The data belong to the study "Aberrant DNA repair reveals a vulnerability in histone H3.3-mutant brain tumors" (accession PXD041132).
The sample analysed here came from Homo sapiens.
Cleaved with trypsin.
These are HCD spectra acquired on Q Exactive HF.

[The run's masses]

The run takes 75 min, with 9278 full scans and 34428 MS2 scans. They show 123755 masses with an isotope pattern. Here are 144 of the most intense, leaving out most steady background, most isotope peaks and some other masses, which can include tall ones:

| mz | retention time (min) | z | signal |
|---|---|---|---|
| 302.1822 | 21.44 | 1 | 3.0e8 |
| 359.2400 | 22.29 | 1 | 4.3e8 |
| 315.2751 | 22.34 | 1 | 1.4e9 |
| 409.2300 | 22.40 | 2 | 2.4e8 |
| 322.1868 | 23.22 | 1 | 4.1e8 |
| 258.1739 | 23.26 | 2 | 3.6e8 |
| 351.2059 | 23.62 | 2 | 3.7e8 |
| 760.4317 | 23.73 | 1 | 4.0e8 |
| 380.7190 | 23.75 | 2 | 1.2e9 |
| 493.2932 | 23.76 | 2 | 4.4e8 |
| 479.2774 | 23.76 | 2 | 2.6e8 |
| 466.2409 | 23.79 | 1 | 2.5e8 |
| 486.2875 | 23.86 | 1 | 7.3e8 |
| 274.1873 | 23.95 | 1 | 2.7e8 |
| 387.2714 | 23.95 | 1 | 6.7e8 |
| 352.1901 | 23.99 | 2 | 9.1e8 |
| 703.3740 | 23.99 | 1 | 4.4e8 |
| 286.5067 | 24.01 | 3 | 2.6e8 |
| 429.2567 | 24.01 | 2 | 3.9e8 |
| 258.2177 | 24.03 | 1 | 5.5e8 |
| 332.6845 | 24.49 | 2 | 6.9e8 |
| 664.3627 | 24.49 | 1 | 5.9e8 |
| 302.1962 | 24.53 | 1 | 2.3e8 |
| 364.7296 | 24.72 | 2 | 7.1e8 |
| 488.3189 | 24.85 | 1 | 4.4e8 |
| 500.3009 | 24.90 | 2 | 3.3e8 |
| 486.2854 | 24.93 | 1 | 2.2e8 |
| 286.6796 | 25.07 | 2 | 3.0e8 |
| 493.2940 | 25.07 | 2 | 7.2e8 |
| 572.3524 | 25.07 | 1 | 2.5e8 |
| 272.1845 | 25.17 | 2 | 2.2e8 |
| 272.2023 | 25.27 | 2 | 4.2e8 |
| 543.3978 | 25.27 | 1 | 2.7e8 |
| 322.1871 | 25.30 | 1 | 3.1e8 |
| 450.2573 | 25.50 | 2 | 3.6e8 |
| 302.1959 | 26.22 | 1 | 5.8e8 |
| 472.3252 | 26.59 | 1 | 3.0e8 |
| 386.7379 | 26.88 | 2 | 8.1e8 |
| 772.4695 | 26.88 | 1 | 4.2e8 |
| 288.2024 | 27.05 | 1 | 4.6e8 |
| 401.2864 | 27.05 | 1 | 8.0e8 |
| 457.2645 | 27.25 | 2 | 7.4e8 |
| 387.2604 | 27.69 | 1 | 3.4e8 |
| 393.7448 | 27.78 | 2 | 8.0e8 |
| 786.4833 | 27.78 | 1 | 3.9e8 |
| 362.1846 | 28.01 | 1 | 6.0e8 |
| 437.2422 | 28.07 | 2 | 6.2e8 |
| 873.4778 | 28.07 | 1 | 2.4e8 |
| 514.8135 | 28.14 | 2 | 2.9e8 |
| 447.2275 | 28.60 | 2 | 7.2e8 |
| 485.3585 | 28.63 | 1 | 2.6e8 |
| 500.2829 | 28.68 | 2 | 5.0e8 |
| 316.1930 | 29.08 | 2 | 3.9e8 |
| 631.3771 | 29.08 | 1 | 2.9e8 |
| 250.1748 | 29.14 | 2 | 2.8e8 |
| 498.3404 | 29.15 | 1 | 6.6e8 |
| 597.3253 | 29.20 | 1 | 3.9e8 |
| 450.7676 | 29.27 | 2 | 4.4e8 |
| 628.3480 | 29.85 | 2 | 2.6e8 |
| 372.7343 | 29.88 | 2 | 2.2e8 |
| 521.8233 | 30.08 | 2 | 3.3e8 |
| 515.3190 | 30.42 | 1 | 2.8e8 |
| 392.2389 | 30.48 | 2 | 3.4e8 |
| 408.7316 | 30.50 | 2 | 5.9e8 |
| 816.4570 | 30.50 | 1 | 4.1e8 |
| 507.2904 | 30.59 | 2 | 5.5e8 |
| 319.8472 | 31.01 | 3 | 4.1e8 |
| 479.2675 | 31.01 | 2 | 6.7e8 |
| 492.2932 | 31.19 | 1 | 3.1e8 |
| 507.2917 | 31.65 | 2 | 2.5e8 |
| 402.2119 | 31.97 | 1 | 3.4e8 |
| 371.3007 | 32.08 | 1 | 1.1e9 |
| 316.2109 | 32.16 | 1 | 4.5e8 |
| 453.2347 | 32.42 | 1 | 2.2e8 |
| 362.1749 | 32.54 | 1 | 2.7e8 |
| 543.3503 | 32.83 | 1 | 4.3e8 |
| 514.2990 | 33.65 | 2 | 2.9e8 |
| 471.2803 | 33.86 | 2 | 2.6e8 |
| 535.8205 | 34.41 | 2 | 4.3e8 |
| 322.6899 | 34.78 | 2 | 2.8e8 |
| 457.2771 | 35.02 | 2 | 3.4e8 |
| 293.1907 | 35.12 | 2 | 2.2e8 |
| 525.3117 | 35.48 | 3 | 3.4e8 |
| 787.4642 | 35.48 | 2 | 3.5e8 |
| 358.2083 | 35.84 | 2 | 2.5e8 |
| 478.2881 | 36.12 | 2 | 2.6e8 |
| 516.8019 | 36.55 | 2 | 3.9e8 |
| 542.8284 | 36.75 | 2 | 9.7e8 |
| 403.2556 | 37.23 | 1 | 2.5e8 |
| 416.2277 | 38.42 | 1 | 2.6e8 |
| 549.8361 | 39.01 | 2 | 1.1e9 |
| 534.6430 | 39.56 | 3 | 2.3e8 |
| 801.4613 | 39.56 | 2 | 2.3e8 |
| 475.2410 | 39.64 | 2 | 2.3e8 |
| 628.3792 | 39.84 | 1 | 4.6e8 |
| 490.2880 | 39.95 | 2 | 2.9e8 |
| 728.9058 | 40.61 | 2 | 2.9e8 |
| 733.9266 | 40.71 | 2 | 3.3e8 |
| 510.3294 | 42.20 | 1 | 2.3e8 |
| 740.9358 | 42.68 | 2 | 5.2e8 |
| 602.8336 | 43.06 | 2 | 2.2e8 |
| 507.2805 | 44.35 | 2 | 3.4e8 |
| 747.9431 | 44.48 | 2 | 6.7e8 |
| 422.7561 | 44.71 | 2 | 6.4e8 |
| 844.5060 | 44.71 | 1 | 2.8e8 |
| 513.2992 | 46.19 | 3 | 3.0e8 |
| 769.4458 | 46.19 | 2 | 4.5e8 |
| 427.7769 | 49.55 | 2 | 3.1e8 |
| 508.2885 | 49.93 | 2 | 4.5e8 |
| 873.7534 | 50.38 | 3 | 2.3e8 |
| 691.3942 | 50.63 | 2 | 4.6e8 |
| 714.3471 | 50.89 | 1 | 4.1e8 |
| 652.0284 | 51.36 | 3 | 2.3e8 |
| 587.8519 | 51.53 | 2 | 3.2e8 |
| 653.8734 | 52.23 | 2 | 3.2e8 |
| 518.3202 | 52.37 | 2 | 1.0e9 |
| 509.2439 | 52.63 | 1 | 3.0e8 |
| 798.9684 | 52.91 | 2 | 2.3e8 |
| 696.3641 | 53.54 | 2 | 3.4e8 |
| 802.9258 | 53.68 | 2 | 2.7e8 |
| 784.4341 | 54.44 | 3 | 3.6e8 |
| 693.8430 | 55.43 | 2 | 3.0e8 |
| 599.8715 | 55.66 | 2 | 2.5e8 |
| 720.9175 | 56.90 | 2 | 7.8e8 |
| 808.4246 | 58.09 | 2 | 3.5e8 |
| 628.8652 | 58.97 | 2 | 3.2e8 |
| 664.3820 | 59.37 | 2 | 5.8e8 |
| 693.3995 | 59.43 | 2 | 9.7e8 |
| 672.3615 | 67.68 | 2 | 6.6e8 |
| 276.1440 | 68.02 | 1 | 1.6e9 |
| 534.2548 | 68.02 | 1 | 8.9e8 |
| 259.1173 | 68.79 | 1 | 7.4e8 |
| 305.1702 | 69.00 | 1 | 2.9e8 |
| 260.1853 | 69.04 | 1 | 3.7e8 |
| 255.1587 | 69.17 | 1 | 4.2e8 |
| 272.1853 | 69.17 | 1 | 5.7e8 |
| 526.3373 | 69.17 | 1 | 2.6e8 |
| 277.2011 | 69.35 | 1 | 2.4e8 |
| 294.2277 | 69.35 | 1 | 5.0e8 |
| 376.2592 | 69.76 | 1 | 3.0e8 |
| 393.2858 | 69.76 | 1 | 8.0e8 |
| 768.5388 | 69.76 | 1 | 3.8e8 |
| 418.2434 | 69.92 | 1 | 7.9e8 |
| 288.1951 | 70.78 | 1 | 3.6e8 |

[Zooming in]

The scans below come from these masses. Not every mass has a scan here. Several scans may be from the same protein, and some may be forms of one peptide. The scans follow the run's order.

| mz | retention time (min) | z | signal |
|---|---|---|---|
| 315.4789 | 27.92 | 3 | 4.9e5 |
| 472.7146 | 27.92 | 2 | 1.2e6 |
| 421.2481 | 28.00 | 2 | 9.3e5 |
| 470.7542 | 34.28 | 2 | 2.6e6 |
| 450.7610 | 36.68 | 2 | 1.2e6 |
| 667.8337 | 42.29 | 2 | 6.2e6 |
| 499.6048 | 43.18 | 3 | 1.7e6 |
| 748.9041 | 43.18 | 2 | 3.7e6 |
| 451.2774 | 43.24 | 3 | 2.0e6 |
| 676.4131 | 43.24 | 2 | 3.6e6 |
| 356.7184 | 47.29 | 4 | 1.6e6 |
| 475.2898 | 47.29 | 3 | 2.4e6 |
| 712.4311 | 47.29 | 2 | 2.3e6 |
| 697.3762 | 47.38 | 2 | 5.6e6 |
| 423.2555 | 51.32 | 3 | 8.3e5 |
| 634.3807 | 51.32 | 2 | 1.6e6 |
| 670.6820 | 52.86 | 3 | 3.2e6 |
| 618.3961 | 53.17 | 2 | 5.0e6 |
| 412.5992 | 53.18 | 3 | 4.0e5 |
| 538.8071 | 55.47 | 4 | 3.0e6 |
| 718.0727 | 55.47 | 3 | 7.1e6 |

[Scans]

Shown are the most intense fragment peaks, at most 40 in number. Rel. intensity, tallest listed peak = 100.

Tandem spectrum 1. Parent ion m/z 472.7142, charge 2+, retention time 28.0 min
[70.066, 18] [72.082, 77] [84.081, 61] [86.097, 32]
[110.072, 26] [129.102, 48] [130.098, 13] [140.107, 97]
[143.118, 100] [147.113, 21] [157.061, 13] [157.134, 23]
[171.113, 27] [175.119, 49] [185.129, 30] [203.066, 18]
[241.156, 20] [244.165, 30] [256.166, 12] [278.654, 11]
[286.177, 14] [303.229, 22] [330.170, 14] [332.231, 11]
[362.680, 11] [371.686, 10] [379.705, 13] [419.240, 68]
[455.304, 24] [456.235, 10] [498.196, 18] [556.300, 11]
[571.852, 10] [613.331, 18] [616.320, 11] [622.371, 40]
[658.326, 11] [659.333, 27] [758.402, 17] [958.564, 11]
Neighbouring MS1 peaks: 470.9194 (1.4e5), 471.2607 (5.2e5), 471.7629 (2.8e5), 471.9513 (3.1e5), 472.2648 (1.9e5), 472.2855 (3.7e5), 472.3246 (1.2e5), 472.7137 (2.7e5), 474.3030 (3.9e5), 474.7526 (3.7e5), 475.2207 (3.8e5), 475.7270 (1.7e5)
Annotated peaks:
175.119,y1
419.240,y3
556.300,y4
278.654,y4^2
371.686,y6^2
203.066,b2
362.680,y6-18^2
70.066,immonium P
110.072,immonium H
Top hit: SDEGHPFR
Match confidence: very strong

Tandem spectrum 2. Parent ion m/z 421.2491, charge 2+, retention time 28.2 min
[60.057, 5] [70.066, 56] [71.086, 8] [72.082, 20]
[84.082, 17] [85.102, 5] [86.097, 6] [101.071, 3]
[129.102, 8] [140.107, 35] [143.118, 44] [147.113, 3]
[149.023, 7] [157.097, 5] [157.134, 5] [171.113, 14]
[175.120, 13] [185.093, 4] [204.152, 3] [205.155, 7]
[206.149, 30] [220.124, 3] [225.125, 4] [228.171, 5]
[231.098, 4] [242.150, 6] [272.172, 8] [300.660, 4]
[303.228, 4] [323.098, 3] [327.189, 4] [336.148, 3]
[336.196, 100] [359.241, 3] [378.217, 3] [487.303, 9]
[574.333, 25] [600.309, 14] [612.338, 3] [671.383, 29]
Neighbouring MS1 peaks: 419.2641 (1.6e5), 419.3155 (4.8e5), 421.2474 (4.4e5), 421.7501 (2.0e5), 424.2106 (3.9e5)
Annotated peaks:
175.120,y1
359.241,y2
487.303,y3
574.333,y4
671.383,y5
336.196,y5^2
171.113,b2
327.189,y5-18^2
143.118,a2
157.097,internal-PS-28
185.093,internal-PS
70.066,immonium P
72.082,immonium V
101.071,immonium Q
Top hit: AVPSQK[+56.0262]R
Match confidence: strong

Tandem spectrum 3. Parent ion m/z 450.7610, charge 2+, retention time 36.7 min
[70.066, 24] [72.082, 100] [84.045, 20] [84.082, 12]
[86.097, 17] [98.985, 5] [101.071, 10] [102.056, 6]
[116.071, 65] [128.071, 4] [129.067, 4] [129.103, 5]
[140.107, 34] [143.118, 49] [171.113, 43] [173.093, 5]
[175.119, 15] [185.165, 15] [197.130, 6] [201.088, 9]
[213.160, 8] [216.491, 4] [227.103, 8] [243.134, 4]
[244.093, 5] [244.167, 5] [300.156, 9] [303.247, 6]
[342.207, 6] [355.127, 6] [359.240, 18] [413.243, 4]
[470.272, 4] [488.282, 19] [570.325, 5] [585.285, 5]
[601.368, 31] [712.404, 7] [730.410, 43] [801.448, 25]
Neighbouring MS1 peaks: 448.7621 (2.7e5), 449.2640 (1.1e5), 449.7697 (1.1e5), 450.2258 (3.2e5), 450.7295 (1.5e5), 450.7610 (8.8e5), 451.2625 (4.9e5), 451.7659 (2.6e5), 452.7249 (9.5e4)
Annotated peaks:
175.119,y1
359.240,y2
488.282,y3
601.368,y4
730.410,y5
801.448,y6
171.113,b2
300.156,b3
413.243,b4
470.272,y3-18
712.404,y5-18
143.118,a2
173.093,internal-AE-28
201.088,internal-AE
243.134,internal-EL
72.082,immonium V
84.045,immonium E-18
86.097,immonium L/I
102.056,immonium E
Top hit: VAELEK[+56.0262]R
Match confidence: strong

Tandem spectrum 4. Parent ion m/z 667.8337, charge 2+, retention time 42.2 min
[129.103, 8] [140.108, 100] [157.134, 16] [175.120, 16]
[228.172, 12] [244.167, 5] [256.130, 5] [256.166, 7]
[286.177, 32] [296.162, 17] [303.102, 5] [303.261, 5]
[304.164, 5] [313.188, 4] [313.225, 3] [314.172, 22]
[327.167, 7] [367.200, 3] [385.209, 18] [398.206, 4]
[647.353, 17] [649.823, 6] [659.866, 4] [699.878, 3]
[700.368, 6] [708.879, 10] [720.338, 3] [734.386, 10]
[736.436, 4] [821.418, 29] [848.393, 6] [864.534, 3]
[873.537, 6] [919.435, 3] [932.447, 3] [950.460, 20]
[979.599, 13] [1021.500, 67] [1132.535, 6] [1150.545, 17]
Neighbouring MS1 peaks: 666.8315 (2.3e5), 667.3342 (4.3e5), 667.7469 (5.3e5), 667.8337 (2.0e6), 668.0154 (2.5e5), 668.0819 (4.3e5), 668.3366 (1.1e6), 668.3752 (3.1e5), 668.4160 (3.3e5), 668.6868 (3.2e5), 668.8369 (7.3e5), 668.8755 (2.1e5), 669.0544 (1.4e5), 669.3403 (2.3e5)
Annotated peaks:
175.120,y1
304.164,y2
647.353,y5
734.386,y6
821.418,y7
950.460,y8
1021.500,y9
1150.545,y10
314.172,b2
385.209,b3
932.447,b8
1132.535,y10-18
296.162,b2-18
367.200,b3-18
157.134,a1
286.177,a2
Top hit: K[+56.0262]EAESSPFVER
Match confidence: moderate
Other possibilities: [+56.0262]-KEAESSPFVER, very weak
The doubt is over which residue is modified.

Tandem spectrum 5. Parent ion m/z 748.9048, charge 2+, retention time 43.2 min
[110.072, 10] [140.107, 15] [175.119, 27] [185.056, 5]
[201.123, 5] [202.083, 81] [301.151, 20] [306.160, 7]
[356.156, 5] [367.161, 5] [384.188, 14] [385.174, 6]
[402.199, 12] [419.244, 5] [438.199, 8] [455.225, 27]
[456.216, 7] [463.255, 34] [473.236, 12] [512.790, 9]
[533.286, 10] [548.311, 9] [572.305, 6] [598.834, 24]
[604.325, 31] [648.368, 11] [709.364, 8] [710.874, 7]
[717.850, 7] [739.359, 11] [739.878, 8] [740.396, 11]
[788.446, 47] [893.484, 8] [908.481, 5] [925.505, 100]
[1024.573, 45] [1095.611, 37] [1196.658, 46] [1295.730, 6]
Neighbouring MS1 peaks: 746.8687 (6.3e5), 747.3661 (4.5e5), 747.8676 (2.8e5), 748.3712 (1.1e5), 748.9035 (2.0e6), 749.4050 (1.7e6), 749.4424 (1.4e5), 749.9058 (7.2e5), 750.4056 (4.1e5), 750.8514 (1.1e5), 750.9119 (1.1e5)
Annotated peaks:
175.119,y1
306.160,y2
419.244,y3
533.286,y4
604.325,y5
788.446,y6
925.505,y7
463.255,y7^2
1024.573,y8
512.790,y8^2
1095.611,y9
548.311,y9^2
1196.658,y10
598.834,y10^2
1295.730,y11
648.368,y11^2
202.083,b2
301.151,b3
402.199,b4
473.236,b5
572.305,b6
709.364,b7
893.484,b8
908.481,y7-17
185.056,b2-17
384.188,b4-18
385.174,b4-17
455.225,b5-18
740.396,precursor-17^2
201.123,internal-VT
110.072,immonium H
Top hit: SNVTAVHK[+56.0262]ANIMR
Match confidence: strong

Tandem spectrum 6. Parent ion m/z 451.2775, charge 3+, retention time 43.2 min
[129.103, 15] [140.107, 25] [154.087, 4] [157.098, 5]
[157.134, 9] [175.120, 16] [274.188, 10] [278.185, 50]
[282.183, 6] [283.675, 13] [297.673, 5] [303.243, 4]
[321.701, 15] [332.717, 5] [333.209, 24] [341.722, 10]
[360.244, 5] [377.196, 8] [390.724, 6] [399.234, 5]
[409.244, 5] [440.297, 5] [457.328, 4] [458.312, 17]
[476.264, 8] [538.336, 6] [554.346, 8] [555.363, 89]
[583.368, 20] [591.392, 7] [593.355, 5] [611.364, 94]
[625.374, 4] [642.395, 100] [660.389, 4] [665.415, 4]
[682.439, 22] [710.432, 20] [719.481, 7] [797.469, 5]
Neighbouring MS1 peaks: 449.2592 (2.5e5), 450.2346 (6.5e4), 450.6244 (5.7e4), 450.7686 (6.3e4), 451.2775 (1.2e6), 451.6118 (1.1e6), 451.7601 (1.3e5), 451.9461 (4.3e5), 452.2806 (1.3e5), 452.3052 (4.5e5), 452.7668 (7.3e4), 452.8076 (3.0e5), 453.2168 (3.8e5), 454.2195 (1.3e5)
Annotated peaks:
175.120,y1
274.188,y2
458.312,y3
555.363,y4
278.185,y4^2
642.395,y5
321.701,y5^2
440.297,b4
554.346,b5
611.364,b6
710.432,b7
797.469,b8
399.234,b8^2
538.336,y4-17
625.374,y5-17
593.355,b6-18
297.673,b6-17^2
390.724,b8-17^2
583.368,a6
682.439,a7
129.103,internal-GV-28
157.098,internal-GV
282.183,internal-PK[+56.0262]
Top hit: IRGINGVSPK[+56.0262]VR
Match confidence: strong

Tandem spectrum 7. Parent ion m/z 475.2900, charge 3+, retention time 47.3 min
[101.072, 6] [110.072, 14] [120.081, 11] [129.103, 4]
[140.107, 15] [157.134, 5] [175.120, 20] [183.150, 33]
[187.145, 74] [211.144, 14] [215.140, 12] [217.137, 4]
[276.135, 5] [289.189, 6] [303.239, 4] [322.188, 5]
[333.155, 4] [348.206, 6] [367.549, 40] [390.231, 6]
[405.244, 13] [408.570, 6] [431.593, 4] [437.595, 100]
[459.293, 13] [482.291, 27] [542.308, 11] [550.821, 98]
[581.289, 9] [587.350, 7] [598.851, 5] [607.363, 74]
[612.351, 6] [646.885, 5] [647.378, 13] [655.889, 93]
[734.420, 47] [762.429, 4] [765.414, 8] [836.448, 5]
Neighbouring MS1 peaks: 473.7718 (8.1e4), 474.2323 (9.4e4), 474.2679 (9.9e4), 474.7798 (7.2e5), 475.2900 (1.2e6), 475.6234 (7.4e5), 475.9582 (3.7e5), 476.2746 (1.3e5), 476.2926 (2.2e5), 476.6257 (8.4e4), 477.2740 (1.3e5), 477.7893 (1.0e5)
Annotated peaks:
175.120,y1
390.231,y6^2
482.291,y7^2
550.821,y8^2
367.549,y8^3
607.363,y9^2
405.244,y9^3
655.889,y10^2
437.595,y10^3
211.144,b2
762.429,y6-17
542.308,y8-17^2
598.851,y9-17^2
646.885,y10-18^2
647.378,y10-17^2
183.150,a2
322.188,internal-HK[+56.0262]
348.206,internal-PLH
110.072,immonium H
120.081,immonium F
Top hit: IPLHK[+56.0262]FTSIRR
Match confidence: strong

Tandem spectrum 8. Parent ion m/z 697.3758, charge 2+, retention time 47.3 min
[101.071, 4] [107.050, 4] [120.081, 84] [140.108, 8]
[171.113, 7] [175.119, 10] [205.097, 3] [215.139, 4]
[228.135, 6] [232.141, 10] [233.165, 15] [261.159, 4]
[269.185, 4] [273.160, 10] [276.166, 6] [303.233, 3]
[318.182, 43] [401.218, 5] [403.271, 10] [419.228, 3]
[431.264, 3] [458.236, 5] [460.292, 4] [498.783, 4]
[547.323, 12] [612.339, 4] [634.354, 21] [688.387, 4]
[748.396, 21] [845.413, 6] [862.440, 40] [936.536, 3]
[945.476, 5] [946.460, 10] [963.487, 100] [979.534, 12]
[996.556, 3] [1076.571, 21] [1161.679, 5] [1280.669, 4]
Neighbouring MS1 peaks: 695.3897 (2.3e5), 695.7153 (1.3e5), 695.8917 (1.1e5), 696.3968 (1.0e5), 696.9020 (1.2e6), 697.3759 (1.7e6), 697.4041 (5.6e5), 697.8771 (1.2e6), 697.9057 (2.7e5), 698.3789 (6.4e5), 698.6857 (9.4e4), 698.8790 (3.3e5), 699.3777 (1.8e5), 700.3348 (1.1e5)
Annotated peaks:
175.119,y1
276.166,y2
460.292,y3
547.323,y4
634.354,y5
748.396,y6
862.440,y7
963.487,y8
1076.571,y9
1280.669,y11
171.113,b2
318.182,b3
431.264,b4
845.413,y7-17
945.476,y8-18
946.460,y8-17
403.271,a4
205.097,internal-GF
215.139,internal-IT
233.165,internal-FI-28
261.159,internal-FI
419.228,internal-GFIT
120.081,immonium F
Top hit: LGFITNNSSK[+56.0262]TR
Match confidence: strong

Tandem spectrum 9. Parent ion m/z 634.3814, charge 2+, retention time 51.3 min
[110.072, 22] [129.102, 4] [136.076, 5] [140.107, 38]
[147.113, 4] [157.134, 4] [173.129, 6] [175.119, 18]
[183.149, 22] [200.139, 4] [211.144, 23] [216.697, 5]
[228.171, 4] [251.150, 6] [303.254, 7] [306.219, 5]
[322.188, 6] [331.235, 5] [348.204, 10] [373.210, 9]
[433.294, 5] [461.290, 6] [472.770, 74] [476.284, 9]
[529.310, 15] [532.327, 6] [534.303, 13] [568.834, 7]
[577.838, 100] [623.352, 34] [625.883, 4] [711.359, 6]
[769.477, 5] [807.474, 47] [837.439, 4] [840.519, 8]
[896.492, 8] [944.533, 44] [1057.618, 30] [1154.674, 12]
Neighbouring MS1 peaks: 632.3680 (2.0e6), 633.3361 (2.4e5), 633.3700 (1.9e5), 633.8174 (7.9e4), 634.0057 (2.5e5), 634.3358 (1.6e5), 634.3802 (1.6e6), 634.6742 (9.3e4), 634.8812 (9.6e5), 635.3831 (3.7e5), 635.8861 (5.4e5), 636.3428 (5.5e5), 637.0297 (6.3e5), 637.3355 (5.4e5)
Compared with scan 7, this peptide measures about 156.10 Da lighter. Shared peaks include that scan's b2 and y1. Shifted by that mass, divided by the ion's charge: scan 7's y8^2 to 472.770 (y7^2 here), y9^2 to 529.310 (y8^2 here), y10^2 to 577.838 (y9^2 here).
Annotated peaks:
175.119,y1
476.284,y4
623.352,y5
807.474,y6
944.533,y7
472.770,y7^2
1057.618,y8
529.310,y8^2
1154.674,y9
577.838,y9^2
211.144,b2
461.290,b4
568.834,y9-18^2
306.219,b3-18
183.149,a2
433.294,a4
251.150,internal-LH
322.188,internal-HK[+56.0262]
348.204,internal-PLH
532.327,internal-PLHK[+56.0262]
110.072,immonium H
Top hit: IPLHK[+56.0262]FTSIR
Match confidence: strong

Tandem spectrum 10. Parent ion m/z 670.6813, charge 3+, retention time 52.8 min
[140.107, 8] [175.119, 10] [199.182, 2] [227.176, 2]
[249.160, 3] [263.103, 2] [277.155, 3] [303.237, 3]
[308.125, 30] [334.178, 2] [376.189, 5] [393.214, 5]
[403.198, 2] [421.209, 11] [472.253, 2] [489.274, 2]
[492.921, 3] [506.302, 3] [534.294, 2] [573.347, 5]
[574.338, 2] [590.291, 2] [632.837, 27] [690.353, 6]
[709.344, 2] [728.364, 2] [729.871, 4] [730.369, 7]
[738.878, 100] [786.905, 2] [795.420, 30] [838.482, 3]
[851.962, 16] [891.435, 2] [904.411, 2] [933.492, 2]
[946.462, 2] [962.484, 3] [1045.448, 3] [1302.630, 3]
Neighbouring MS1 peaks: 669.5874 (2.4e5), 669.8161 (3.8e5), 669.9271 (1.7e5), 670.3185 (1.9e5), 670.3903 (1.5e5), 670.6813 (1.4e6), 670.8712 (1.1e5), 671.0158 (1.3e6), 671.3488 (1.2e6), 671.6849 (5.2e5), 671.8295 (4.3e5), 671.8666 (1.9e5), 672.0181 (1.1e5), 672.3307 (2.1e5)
Annotated peaks:
175.119,y1
573.347,y4
632.837,y10^2
690.353,y11^2
738.878,y12^2
795.420,y13^2
851.962,y14^2
933.492,y15^2
308.125,b3
421.209,b4
534.294,b5
891.435,y7-17
729.871,y12-18^2
730.369,y12-17^2
786.905,y13-17^2
403.198,b4-18
728.364,b7-18
393.214,a4
506.302,a5
199.182,internal-LL-28
227.176,internal-LL
249.160,internal-YL-28
277.155,internal-YL
334.178,internal-GYL
Top hit: SGYLLPDTK[+56.0262]AYGDRIER
Match confidence: strong

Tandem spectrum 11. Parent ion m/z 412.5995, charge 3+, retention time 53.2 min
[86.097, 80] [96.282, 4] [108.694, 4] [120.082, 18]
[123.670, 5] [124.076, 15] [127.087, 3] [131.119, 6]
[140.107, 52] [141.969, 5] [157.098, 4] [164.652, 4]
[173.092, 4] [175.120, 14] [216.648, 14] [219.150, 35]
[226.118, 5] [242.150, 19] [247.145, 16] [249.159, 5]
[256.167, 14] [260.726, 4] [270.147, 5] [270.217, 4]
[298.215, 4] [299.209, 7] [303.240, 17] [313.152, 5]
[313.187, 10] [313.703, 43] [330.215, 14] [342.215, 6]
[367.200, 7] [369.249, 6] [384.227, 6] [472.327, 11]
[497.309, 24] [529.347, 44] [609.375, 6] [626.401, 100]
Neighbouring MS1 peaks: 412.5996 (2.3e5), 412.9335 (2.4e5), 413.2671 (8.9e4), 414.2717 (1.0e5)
Annotated peaks:
175.120,y1
472.327,y3
529.347,y4
626.401,y5
313.703,y5^2
242.150,b2
313.187,b3
497.309,b4
249.159,b4^2
342.215,y2-17
609.375,y5-17
256.167,internal-AK[+56.0262]
270.217,internal-K[+56.0262]I-28
298.215,internal-K[+56.0262]I
369.249,internal-AK[+56.0262]I
384.227,internal-QAK[+56.0262]
86.097,immonium L/I
Top hit: IQAK[+56.0262]IPGLK[+56.0262]R
Match confidence: strong

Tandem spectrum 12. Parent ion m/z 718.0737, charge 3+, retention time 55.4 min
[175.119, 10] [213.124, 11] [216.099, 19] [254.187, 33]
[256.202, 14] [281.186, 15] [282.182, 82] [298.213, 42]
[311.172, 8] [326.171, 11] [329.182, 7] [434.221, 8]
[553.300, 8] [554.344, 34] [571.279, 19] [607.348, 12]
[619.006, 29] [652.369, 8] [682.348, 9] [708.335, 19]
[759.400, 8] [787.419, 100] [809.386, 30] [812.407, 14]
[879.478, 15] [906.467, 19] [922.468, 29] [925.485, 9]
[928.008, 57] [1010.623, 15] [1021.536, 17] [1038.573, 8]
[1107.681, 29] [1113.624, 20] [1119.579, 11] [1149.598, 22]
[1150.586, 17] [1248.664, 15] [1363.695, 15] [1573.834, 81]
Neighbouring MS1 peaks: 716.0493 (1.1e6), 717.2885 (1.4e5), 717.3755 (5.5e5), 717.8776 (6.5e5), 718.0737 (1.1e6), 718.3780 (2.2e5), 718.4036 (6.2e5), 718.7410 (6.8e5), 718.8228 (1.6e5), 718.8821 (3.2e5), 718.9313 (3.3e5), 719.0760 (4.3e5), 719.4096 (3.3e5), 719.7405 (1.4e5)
Annotated peaks:
175.119,y1
434.221,y3
571.279,y4
708.335,y5
809.386,y6
922.468,y7
1021.536,y8
1149.598,y9
1248.664,y10
1363.695,y11
682.348,y11^2
1573.834,y13
787.419,y13^2
879.478,y14^2
928.008,y15^2
619.006,y15^3
298.213,b2
281.186,b2-17
254.187,internal-K[+56.0262]P-28
282.182,internal-K[+56.0262]P
326.171,internal-PID
553.300,internal-PIDVQ
607.348,internal-PK[+56.0262]PID
652.369,internal-PIDVQV
Top hit: LK[+56.0262]PK[+56.0262]PIDVQVITHHMQR
Match confidence: strong

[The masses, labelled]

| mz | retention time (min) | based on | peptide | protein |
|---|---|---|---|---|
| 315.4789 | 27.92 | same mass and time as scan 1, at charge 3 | SDEGHPFR | RTN4 |
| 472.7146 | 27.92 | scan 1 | SDEGHPFR | RTN4 |
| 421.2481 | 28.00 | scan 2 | AVPSQK[+56.0262]R | S100A11 |
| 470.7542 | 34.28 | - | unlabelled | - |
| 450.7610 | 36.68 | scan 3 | VAELEK[+56.0262]R | DCTN2 |
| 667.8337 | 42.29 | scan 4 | K[+56.0262]EAESSPFVER (site uncertain) | HSP90B1 |
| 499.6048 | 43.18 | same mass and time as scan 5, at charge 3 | SNVTAVHK[+56.0262]ANIMR | IDH3A |
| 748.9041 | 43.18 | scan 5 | SNVTAVHK[+56.0262]ANIMR | IDH3A |
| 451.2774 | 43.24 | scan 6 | IRGINGVSPK[+56.0262]VR | RPL7 |
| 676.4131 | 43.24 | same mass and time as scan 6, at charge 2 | IRGINGVSPK[+56.0262]VR | RPL7 |
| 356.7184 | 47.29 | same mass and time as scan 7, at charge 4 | IPLHK[+56.0262]FTSIRR | CTSD |
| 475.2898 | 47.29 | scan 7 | IPLHK[+56.0262]FTSIRR | CTSD |
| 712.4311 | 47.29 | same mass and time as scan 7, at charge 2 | IPLHK[+56.0262]FTSIRR | CTSD |
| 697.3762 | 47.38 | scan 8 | LGFITNNSSK[+56.0262]TR | PGP |
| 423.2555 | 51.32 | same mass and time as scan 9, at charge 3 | IPLHK[+56.0262]FTSIR | CTSD |
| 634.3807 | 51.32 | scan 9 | IPLHK[+56.0262]FTSIR | CTSD |
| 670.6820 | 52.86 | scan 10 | SGYLLPDTK[+56.0262]AYGDRIER | HSP90B1 |
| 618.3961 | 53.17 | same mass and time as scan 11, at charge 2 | IQAK[+56.0262]IPGLK[+56.0262]R | RTN4 |
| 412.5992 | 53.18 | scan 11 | IQAK[+56.0262]IPGLK[+56.0262]R | RTN4 |
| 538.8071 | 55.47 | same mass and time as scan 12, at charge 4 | LK[+56.0262]PK[+56.0262]PIDVQVITHHMQR | ACTR3 |
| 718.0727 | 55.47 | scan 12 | LK[+56.0262]PK[+56.0262]PIDVQVITHHMQR | ACTR3 |

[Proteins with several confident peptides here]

- Scans 1 and 11: 2 peptides of Reticulon-4 (RTN4, Q9NQC3). These scans cover residues 1067-1074 and 1180-1189 of its 1192 residues.
- Scans 4 and 10: 2 peptides of Endoplasmin (HSP90B1, P14625). These scans cover residues 547-557 and 725-741 of its 803 residues.
- Scans 7 and 9: 2 peptides of Cathepsin D (CTSD, P07339). These scans cover residues 24-34 of its 412 residues.